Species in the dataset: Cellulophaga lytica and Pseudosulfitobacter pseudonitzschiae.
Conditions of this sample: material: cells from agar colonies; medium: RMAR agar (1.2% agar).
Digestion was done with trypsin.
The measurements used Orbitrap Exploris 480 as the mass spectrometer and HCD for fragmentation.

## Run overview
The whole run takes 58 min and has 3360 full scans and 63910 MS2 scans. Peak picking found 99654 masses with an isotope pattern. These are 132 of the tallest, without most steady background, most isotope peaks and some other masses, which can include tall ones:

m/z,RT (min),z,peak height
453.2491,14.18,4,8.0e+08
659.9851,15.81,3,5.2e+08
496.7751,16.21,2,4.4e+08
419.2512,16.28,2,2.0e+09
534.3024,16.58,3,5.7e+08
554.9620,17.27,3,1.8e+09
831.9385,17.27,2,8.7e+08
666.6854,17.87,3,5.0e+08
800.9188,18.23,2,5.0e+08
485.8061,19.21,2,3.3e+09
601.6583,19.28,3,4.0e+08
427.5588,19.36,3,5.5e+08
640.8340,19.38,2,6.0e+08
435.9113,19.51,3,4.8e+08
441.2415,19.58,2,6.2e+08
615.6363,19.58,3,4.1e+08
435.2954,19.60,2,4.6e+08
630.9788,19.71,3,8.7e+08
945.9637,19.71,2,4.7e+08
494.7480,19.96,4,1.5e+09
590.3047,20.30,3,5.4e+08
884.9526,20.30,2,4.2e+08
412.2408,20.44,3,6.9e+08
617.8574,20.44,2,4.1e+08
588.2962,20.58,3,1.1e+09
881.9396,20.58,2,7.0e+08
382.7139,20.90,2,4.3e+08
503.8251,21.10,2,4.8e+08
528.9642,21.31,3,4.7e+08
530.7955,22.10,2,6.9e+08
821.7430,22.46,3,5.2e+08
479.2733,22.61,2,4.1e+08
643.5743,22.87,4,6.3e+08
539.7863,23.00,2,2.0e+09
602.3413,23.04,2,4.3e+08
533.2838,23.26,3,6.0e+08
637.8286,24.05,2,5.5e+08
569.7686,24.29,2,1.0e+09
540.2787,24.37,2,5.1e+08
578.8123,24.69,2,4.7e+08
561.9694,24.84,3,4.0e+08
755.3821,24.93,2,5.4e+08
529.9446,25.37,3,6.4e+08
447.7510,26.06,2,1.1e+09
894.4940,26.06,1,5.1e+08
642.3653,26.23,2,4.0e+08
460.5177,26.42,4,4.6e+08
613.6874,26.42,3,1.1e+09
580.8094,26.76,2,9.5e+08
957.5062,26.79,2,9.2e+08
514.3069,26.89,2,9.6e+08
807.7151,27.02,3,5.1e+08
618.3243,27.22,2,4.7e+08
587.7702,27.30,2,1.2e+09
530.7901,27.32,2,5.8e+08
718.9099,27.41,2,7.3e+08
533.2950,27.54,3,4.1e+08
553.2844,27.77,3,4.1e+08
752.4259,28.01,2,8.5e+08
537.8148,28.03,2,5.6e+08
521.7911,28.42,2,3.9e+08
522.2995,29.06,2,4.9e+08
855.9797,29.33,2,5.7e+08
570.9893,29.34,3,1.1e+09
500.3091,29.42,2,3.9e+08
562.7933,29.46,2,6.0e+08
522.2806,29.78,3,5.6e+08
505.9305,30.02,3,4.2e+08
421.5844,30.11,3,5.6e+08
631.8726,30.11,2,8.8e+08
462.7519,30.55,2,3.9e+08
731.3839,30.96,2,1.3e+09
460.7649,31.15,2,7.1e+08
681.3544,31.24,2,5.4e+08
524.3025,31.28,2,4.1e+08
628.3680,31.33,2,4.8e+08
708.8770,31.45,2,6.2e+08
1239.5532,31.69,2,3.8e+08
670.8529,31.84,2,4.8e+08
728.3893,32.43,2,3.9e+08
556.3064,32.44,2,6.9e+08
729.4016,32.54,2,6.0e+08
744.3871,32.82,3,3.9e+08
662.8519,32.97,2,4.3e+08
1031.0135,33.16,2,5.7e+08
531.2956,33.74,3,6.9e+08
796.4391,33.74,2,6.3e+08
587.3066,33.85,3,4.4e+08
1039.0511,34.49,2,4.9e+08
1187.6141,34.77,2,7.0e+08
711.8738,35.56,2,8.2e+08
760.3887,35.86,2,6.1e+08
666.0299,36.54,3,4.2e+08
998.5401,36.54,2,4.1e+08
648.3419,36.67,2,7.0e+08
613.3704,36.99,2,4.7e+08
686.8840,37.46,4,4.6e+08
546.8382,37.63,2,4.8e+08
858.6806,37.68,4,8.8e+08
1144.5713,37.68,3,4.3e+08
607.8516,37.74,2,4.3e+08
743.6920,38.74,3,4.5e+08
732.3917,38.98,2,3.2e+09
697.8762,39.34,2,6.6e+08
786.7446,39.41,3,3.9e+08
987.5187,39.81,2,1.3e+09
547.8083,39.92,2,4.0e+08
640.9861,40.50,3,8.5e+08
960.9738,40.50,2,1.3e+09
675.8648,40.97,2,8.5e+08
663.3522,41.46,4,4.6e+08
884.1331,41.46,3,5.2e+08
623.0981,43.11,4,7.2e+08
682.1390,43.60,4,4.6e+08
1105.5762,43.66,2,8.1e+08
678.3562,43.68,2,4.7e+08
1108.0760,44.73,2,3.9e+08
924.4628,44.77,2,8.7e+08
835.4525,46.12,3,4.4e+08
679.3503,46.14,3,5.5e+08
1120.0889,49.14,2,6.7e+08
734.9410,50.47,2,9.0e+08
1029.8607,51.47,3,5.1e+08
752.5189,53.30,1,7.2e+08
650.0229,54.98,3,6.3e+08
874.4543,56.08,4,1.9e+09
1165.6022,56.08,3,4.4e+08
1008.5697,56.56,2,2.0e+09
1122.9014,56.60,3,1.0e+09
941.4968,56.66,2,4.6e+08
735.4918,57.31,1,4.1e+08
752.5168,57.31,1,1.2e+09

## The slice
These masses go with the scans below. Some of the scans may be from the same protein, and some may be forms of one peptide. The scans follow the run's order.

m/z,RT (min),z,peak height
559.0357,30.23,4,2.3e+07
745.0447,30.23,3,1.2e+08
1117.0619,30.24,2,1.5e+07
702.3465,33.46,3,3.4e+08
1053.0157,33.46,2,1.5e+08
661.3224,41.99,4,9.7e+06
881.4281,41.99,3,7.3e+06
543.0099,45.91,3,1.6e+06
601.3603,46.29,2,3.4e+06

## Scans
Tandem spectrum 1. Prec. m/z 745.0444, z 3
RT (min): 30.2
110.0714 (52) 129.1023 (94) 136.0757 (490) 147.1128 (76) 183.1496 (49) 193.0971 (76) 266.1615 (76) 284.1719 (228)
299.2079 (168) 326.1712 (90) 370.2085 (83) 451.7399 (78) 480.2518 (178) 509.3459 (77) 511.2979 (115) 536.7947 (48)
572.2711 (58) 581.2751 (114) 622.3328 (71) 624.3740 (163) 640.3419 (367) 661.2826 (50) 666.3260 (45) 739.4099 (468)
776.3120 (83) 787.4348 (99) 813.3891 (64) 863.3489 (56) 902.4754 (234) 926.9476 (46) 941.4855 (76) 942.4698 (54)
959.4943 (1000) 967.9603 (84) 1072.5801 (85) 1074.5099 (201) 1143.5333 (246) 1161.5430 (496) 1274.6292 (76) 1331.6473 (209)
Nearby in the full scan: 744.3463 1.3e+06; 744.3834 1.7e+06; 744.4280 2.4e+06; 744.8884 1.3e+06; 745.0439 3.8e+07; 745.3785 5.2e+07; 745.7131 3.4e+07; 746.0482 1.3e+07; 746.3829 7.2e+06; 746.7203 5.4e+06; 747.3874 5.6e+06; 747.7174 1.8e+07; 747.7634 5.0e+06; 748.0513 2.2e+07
Best hit: KGLPLDYGDDSLGYVENIHK
Certainty: 0.99
Source protein: Citrate synthase (Celly_2176, F0RF22)
Labelled peaks: H immonium = 110.0714, y(1)-H2O = 129.1023, Y immonium = 136.0757, y(1) = 147.1128, y(2)-H2O = 266.1615, y(2) = 284.1719, b(3) = 299.2079, int PLD = 326.1712, y(6)^2 = 370.2085, y(7)^2 = 451.7399, b(5) = 509.3459, y(4) = 511.2979, y(9)^2 = 536.7947, b(11)-H2O^2 = 572.2711, b(11)^2 = 581.2751, y(5)-H2O = 622.3328, b(6) = 624.3740, y(5) = 640.3419, int PLDYGD = 661.2826, b(13)^2 = 666.3260, y(6) = 739.4099, b(7) = 787.4348, y(7) = 902.4754, y(17)^2 = 967.9603, y(9) = 1072.5801, b(10) = 1074.5099, b(11)-H2O = 1143.5333, b(11) = 1161.5430, b(12) = 1274.6292, b(13) = 1331.6473

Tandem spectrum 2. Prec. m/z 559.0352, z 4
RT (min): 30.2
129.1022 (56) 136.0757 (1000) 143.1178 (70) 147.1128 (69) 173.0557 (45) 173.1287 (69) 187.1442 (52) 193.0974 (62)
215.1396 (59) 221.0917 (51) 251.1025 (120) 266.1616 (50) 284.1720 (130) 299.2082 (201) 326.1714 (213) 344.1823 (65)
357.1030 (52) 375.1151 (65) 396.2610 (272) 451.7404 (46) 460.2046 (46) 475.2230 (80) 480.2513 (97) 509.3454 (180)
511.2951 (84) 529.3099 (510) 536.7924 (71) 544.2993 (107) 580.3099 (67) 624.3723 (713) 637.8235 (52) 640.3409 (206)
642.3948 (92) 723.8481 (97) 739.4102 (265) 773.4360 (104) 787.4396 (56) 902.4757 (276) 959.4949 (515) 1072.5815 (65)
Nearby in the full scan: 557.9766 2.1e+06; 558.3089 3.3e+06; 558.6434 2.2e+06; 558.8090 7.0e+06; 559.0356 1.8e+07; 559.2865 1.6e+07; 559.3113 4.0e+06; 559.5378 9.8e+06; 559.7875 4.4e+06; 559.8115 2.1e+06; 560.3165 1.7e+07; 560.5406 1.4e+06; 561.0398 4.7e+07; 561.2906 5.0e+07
The same neutral mass as scan 1, in a different charge state and at about the same time. The peaks in common include scan 1's y(2), y(4), y(5), y(6), y(7), y(7)^2, y(9) and y(9)^2.
Best hit: KGLPLDYGDDSLGYVENIHK
Certainty: 0.99
Source protein: Citrate synthase (Celly_2176, F0RF22)
Labelled peaks: y(1)-H2O = 129.1022, Y immonium = 136.0757, y(1) = 147.1128, int GD = 173.0557, int YG-CO = 193.0974, int YG = 221.0917, y(2)-H2O = 266.1616, y(2) = 284.1720, b(3) = 299.2082, int PLD = 326.1714, int GDDS = 375.1151, b(4) = 396.2610, y(7)^2 = 451.7404, b(9)^2 = 480.2513, b(5) = 509.3454, y(4) = 511.2951, y(9)^2 = 536.7924, y(10)^2 = 580.3099, b(6) = 624.3723, b(12)^2 = 637.8235, y(5) = 640.3409, y(13)^2 = 723.8481, y(6) = 739.4102, b(7) = 787.4396, y(7) = 902.4757, y(9) = 1072.5815
Probable second peptide in the scan: LTEMIPSLGR, charge 2, m/z 558.81; its peaks: b(2) = 215.1396, b(3) = 344.1823, b(4) = 475.2230, y(5) = 529.3099, y(6) = 642.3948, y(7) = 773.4360

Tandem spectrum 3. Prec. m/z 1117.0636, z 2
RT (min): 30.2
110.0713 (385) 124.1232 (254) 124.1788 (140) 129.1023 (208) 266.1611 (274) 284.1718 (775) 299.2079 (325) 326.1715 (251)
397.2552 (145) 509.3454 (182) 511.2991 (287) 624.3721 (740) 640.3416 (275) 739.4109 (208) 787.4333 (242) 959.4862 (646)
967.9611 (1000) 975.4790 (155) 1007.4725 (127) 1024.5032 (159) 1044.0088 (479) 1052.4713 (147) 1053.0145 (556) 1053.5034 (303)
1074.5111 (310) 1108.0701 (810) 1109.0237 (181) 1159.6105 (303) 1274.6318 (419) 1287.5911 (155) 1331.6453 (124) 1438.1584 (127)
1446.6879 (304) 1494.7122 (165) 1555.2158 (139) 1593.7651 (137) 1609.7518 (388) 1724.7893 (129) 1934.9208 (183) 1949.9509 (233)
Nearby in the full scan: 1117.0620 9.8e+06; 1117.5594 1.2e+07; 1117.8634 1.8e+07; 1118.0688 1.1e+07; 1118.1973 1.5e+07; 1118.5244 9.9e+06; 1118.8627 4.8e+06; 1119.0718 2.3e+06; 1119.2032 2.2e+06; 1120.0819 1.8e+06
Same neutral mass as scan 2, at another charge and at about the same time. Shared peaks include that scan's b(3), b(5), b(6), b(7), y(2), y(4), y(5) and y(6).
Best hit: KGLPLDYGDDSLGYVENIHK
Certainty: 0.99
Source protein: Citrate synthase (Celly_2176, F0RF22)
Labelled peaks: H immonium = 110.0713, y(1)-H2O = 129.1023, y(2)-H2O = 266.1611, y(2) = 284.1718, b(3) = 299.2079, int PLD = 326.1715, y(3) = 397.2552, b(5) = 509.3454, y(4) = 511.2991, b(6) = 624.3721, y(5) = 640.3416, y(6) = 739.4109, b(7) = 787.4333, b(9) = 959.4862, y(17)^2 = 967.9611, b(18)^2 = 975.4790, y(18)^2 = 1024.5032, b(19)^2 = 1044.0088, y(19)^2 = 1053.0145, b(10) = 1074.5111, y(10) = 1159.6105, b(12) = 1274.6318, b(13) = 1331.6453, y(13) = 1446.6879, b(14) = 1494.7122, y(14) = 1609.7518, y(15) = 1724.7893, y(17) = 1934.9208, b(18) = 1949.9509

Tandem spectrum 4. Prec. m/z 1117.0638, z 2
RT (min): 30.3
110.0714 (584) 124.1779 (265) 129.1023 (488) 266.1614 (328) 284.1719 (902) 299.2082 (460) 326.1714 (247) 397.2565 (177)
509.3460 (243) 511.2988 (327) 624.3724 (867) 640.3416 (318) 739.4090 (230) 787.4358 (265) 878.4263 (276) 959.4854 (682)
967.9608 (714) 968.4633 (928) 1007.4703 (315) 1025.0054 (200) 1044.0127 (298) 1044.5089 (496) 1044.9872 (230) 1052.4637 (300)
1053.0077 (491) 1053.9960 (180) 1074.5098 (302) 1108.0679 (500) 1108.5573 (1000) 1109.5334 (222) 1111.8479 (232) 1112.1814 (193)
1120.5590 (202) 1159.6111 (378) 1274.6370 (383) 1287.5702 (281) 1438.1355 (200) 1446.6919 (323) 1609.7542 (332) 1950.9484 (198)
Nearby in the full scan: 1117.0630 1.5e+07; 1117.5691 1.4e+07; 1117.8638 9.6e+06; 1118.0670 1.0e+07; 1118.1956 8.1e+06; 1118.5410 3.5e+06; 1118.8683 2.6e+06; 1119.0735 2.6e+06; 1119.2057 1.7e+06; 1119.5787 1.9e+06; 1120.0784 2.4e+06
The same precursor as scan 3 and at about the same time. Shared peaks include scan 3's y(4), y(5), y(6), y(10), y(13), y(14), y(17)^2 and y(19)^2.
Best hit: KGLPLDYGDDSLGYVENIHK
Certainty: 0.99
Source protein: Citrate synthase (Celly_2176, F0RF22)
Labelled peaks: H immonium = 110.0714, y(1)-H2O = 129.1023, y(2)-H2O = 266.1614, y(2) = 284.1719, b(3) = 299.2082, int PLD = 326.1714, y(3) = 397.2565, b(5) = 509.3460, y(4) = 511.2988, b(6) = 624.3724, y(5) = 640.3416, y(6) = 739.4090, b(7) = 787.4358, b(9) = 959.4854, y(17)^2 = 967.9608, y(17)^2 M+1 = 968.4633, b(19)^2 = 1044.0127, y(19)-NH3^2 = 1044.5089, y(19)^2 = 1053.0077, b(10) = 1074.5098, precursor-NH3^2 = 1108.5573, y(10) = 1159.6111, b(12) = 1274.6370, y(13) = 1446.6919, y(14) = 1609.7542

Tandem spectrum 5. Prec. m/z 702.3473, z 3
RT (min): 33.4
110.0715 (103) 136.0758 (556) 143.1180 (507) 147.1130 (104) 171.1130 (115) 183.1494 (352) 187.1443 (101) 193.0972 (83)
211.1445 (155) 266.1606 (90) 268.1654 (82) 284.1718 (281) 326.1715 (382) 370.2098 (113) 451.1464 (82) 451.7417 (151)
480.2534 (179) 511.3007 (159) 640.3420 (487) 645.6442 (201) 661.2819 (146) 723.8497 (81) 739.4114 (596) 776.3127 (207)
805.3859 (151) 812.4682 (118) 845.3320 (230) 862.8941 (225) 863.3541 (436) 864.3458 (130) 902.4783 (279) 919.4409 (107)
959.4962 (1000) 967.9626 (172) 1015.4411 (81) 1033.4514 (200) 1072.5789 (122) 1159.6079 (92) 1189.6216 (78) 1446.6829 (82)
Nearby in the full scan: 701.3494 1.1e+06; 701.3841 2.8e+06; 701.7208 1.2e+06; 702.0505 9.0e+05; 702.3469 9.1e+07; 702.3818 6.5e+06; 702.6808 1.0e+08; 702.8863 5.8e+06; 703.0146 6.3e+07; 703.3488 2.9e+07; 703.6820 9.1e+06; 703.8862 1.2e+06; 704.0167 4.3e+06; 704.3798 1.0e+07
Compared with scan 1, this peptide measures about 128.09 Da lighter. The peaks in common include that scan's y(4), y(5), y(6), y(6)^2, y(7), y(7)^2, y(9) and y(17)^2. Moved by the same mass: scan 1's b(3) to 171.1130 (b(2) here), b(11) to 1033.4514 (b(10) here).
Best hit: GLPLDYGDDSLGYVENIHK
Certainty: 0.99
Source protein: Citrate synthase (Celly_2176, F0RF22)
Labelled peaks: H immonium = 110.0715, Y immonium = 136.0758, a(2) = 143.1180, y(1) = 147.1130, b(2) = 171.1130, int LP-CO = 183.1494, int LP = 211.1445, y(2)-H2O = 266.1606, b(3) = 268.1654, y(2) = 284.1718, int PLD = 326.1715, y(6)^2 = 370.2098, int DYGD = 451.1464, y(7)^2 = 451.7417, y(8)^2 = 480.2534, y(4) = 511.3007, y(5) = 640.3420, y(17)^3 = 645.6442, int PLDYGD = 661.2819, y(13)^2 = 723.8497, y(6) = 739.4114, y(14)^2 = 805.3859, y(15)^2 = 862.8941, y(7) = 902.4783, y(16)^2 = 919.4409, y(8) = 959.4962, y(17)^2 = 967.9626, b(10)-H2O = 1015.4411, b(10) = 1033.4514, y(9) = 1072.5789, y(10) = 1159.6079, y(13) = 1446.6829

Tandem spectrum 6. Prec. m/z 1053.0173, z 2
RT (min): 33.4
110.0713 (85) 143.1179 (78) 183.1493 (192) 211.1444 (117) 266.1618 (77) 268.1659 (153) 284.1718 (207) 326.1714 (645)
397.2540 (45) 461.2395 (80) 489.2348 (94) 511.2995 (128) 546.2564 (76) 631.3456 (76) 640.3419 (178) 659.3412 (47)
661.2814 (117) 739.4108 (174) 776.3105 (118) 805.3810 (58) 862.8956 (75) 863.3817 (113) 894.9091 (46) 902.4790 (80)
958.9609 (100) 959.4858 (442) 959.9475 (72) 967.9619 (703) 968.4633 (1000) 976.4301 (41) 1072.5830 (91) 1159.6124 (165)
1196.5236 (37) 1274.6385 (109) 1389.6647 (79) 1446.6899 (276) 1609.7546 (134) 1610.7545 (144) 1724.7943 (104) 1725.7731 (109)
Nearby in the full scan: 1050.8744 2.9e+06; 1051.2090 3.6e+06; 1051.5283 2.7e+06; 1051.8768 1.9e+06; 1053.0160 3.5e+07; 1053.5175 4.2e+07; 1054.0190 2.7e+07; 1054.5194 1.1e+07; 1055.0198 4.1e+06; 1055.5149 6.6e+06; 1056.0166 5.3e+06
Same neutral mass as scan 5, in a different charge state and at about the same time. Shared peaks include scan 5's y(6), y(7), y(9), y(10), y(13), y(14)^2, y(15)^2 and y(17)^2.
Best hit: GLPLDYGDDSLGYVENIHK
Certainty: 0.99
Source protein: Citrate synthase (Celly_2176, F0RF22)
Labelled peaks: H immonium = 110.0713, a(2) = 143.1179, int LP-CO = 183.1493, int LP = 211.1444, y(2)-H2O = 266.1618, b(3) = 268.1659, y(2) = 284.1718, int PLD = 326.1714, y(3) = 397.2540, int PLDY = 489.2348, y(4) = 511.2995, int PLDYG = 546.2564, a(6) = 631.3456, y(5) = 640.3419, b(6) = 659.3412, int PLDYGD = 661.2814, y(6) = 739.4108, y(14)^2 = 805.3810, y(15)^2 = 862.8956, y(7) = 902.4790, y(17)-H2O^2 = 958.9609, y(17)^2 = 967.9619, y(17)^2 M+1 = 968.4633, y(9) = 1072.5830, y(10) = 1159.6124, y(11) = 1274.6385, y(12) = 1389.6647, y(13) = 1446.6899, y(14) = 1609.7546, y(14) M+1 = 1610.7545, y(15) = 1724.7943

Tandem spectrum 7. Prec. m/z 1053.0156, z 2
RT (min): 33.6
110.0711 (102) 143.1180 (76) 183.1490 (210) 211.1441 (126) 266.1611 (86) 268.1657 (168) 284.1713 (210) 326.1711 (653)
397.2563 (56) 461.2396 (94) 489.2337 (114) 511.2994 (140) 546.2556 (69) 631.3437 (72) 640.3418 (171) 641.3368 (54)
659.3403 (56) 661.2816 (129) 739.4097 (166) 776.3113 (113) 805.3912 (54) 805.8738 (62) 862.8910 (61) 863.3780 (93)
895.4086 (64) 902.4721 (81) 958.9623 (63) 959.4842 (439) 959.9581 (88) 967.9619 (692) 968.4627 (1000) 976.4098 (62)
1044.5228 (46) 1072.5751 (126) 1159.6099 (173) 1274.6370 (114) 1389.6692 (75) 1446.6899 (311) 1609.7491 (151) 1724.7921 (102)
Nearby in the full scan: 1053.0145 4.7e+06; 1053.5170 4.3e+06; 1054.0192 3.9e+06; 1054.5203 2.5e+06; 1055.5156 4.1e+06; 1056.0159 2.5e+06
Same precursor as scan 6 and at about the same time. The peaks in common include that scan's y(10), y(11), y(12), y(13), y(14), y(15), y(15)^2 and y(17)^2.
Best hit: GLPLDYGDDSLGYVENIHK
Certainty: 0.99
Source protein: Citrate synthase (Celly_2176, F0RF22)
Labelled peaks: H immonium = 110.0711, a(2) = 143.1180, int LP-CO = 183.1490, int LP = 211.1441, y(2)-H2O = 266.1611, b(3) = 268.1657, y(2) = 284.1713, int PLD = 326.1711, y(3) = 397.2563, int PLDY = 489.2337, y(4) = 511.2994, int PLDYG = 546.2556, a(6) = 631.3437, y(5) = 640.3418, b(6) = 659.3403, int PLDYGD = 661.2816, y(6) = 739.4097, y(15)^2 = 862.8910, y(7) = 902.4721, y(17)-H2O^2 = 958.9623, y(17)^2 = 967.9619, y(17)^2 M+1 = 968.4627, y(9) = 1072.5751, y(10) = 1159.6099, y(11) = 1274.6370, y(12) = 1389.6692, y(13) = 1446.6899, y(14) = 1609.7491, y(15) = 1724.7921

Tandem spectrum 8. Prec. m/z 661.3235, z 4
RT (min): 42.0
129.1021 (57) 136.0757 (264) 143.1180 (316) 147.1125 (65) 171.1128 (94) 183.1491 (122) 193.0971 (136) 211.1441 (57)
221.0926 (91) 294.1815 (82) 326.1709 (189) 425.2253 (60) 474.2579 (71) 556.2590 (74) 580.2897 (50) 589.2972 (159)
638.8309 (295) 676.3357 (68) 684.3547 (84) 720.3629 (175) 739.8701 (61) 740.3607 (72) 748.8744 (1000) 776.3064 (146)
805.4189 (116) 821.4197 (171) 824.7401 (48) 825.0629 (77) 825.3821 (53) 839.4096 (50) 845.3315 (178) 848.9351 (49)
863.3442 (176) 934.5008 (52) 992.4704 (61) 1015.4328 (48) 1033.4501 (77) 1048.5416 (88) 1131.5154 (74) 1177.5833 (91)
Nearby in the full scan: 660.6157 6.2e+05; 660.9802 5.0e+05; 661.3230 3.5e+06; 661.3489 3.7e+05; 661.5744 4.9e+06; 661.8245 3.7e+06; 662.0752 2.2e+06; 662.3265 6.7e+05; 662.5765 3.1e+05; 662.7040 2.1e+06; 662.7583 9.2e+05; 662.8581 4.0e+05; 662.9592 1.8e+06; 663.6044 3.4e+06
Compared with scan 5, this peptide measures about 537.24 Da heavier. The peaks in common include that scan's b(2), b(10) and y(1). Moved by the same mass, divided by the ion's charge: scan 5's y(2) to 821.4197 (y(6) here), y(4) to 1048.5416 (y(8) here), y(5) to 1177.5833 (y(9) here), y(6)^2 to 638.8309 (y(10)^2 here), y(7)^2 to 720.3629 (y(11)^2 here).
Best hit: GLPLDYGDDSLGYVENIHKMMFK
Certainty: 0.99
Source protein: Citrate synthase (Celly_2176, F0RF22)
Labelled peaks: y(1)-H2O = 129.1021, Y immonium = 136.0757, a(2) = 143.1180, y(1) = 147.1125, b(2) = 171.1128, int LP-CO = 183.1491, int YG-CO = 193.0971, int LP = 211.1441, int YG = 221.0926, y(2) = 294.1815, int PLD = 326.1709, y(3) = 425.2253, y(4) = 556.2590, y(9)-H2O^2 = 580.2897, y(9)^2 = 589.2972, y(10)^2 = 638.8309, y(5) = 684.3547, y(11)^2 = 720.3629, y(12)-H2O^2 = 739.8701, y(12)-NH3^2 = 740.3607, y(12)^2 = 748.8744, y(13)^2 = 805.4189, y(6) = 821.4197, y(14)^2 = 848.9351, y(7) = 934.5008, y(17)^2 = 992.4704, b(10)-H2O = 1015.4328, b(10) = 1033.4501, y(8) = 1048.5416, y(19)^2 = 1131.5154, y(9) = 1177.5833

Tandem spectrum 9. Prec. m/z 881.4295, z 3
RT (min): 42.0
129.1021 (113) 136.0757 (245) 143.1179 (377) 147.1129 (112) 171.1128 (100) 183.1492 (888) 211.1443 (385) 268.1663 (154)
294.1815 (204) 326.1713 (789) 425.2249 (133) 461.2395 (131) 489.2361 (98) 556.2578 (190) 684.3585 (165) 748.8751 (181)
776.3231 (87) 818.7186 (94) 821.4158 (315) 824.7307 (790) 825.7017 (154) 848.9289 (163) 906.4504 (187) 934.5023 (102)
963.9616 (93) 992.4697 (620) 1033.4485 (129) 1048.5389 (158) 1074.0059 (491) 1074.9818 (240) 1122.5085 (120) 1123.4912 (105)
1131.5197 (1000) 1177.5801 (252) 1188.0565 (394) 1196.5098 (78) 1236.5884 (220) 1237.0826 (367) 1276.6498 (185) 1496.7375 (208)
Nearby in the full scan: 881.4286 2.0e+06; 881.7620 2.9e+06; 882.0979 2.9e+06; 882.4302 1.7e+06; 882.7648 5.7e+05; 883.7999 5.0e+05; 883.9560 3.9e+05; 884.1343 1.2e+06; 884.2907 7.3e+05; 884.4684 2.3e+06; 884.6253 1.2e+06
The same neutral mass as scan 8, at another charge and at about the same time. Shared peaks include that scan's y(6), y(7), y(8), y(9), y(12)^2, y(14)^2, y(17)^2 and y(19)^2.
Best hit: GLPLDYGDDSLGYVENIHKMMFK
Certainty: 0.99
Source protein: Citrate synthase (Celly_2176, F0RF22)
Labelled peaks: y(1)-H2O = 129.1021, Y immonium = 136.0757, a(2) = 143.1179, y(1) = 147.1129, b(2) = 171.1128, int LP-CO = 183.1492, int LP = 211.1443, b(3) = 268.1663, y(2) = 294.1815, int PLD = 326.1713, y(3) = 425.2249, int PLDY = 489.2361, y(4) = 556.2578, y(5) = 684.3585, y(12)^2 = 748.8751, y(6) = 821.4158, y(21)^3 = 824.7307, y(14)^2 = 848.9289, y(15)^2 = 906.4504, y(7) = 934.5023, y(16)^2 = 963.9616, y(17)^2 = 992.4697, b(10) = 1033.4485, y(8) = 1048.5389, y(18)^2 = 1074.0059, y(19)-H2O^2 = 1122.5085, y(19)^2 = 1131.5197, y(9) = 1177.5801, y(20)^2 = 1188.0565, y(21)^2 = 1236.5884, y(21)^2 M+1 = 1237.0826, y(10) = 1276.6498, y(12) = 1496.7375

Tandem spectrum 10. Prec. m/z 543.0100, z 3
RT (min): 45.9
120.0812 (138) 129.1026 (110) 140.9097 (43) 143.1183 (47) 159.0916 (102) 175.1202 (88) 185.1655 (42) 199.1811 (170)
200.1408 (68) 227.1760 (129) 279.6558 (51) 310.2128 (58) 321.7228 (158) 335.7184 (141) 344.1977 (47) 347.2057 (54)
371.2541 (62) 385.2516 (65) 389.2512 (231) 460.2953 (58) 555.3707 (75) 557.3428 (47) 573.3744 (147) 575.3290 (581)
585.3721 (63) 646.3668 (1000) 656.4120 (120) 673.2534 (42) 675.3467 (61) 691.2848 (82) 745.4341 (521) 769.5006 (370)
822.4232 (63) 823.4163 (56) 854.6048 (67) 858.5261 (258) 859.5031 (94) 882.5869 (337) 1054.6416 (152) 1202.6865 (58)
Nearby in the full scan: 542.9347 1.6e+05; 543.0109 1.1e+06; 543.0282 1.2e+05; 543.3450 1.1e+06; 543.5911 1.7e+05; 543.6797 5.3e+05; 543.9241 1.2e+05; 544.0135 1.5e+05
Best hit: ILAKFPVLVAWTLR
Certainty: 0.99
Source protein: Citrate synthase (Celly_2176, F0RF22)
Labelled peaks: F immonium = 120.0812, W immonium = 159.0916, y(1) = 175.1202, a(2) = 199.1811, int AK = 200.1408, b(2) = 227.1760, y(4)-NH3^2 = 279.6558, int PVL = 310.2128, b(6)^2 = 335.7184, int FPV = 344.1977, int AKF = 347.2057, b(7)^2 = 385.2516, y(3) = 389.2512, int LAKF = 460.2953, b(5)-H2O = 555.3707, b(5) = 573.3744, y(4) = 575.3290, y(5) = 646.3668, y(11)-H2O^2 = 656.4120, y(6) = 745.4341, b(7) = 769.5006, y(7) = 858.5261, b(8) = 882.5869, y(9) = 1054.6416

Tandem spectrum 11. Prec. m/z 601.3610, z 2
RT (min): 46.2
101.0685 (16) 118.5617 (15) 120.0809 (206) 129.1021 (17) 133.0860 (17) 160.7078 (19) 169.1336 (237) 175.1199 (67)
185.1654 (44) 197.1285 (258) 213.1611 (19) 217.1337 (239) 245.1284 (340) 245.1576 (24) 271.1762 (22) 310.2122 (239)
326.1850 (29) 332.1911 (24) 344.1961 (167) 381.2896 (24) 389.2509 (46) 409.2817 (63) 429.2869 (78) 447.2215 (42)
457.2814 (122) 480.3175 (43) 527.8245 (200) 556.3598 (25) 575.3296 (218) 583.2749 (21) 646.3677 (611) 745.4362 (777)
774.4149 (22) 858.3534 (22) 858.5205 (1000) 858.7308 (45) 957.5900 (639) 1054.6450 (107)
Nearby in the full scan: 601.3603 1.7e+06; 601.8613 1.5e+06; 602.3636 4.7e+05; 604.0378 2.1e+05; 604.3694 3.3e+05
Compared with scan 10, the neutral mass is about 425.30 Da lighter. The peaks in common include that scan's y(1), y(3), y(4), y(5), y(6), y(7) and y(9). Moved by the same mass: that scan's b(7) to 344.1961 (b(3) here), b(8) to 457.2814 (b(4) here).
Best hit: FPVLVAWTLR
Certainty: 0.99
Source protein: Citrate synthase (Celly_2176, F0RF22)
Labelled peaks: F immonium = 120.0809, int PV-CO = 169.1336, y(1) = 175.1199, int VL-CO = 185.1654, int PV = 197.1285, int VL = 213.1611, a(2) = 217.1337, b(2) = 245.1284, y(2)-NH3 = 271.1762, int PVL = 310.2122, b(3)-H2O = 326.1850, b(3) = 344.1961, y(3) = 389.2509, int PVLV = 409.2817, a(4) = 429.2869, b(4) = 457.2814, int PVLVA = 480.3175, y(9)^2 = 527.8245, y(4) = 575.3296, y(5) = 646.3677, y(6) = 745.4362, y(7) = 858.5205, y(8) = 957.5900, y(9) = 1054.6450

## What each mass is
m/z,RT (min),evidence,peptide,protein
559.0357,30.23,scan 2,KGLPLDYGDDSLGYVENIHK,Citrate synthase (F0RF22)
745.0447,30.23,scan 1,KGLPLDYGDDSLGYVENIHK,Citrate synthase (F0RF22)
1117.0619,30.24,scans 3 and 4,KGLPLDYGDDSLGYVENIHK,Citrate synthase (F0RF22)
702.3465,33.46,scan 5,GLPLDYGDDSLGYVENIHK,Citrate synthase (F0RF22)
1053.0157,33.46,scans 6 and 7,GLPLDYGDDSLGYVENIHK,Citrate synthase (F0RF22)
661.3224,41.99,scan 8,GLPLDYGDDSLGYVENIHKMMFK,Citrate synthase (F0RF22)
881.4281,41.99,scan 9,GLPLDYGDDSLGYVENIHKMMFK,Citrate synthase (F0RF22)
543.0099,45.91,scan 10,ILAKFPVLVAWTLR,Citrate synthase (F0RF22)
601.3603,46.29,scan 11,FPVLVAWTLR,Citrate synthase (F0RF22)

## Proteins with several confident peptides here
- Scans 1, 2, 3, 4, 5, 6, 7, 8, 9, 10 and 11: 5 peptides of Citrate synthase (Celly_2176, F0RF22). These scans cover residues 164-177 and 180-203 of its 427 residues.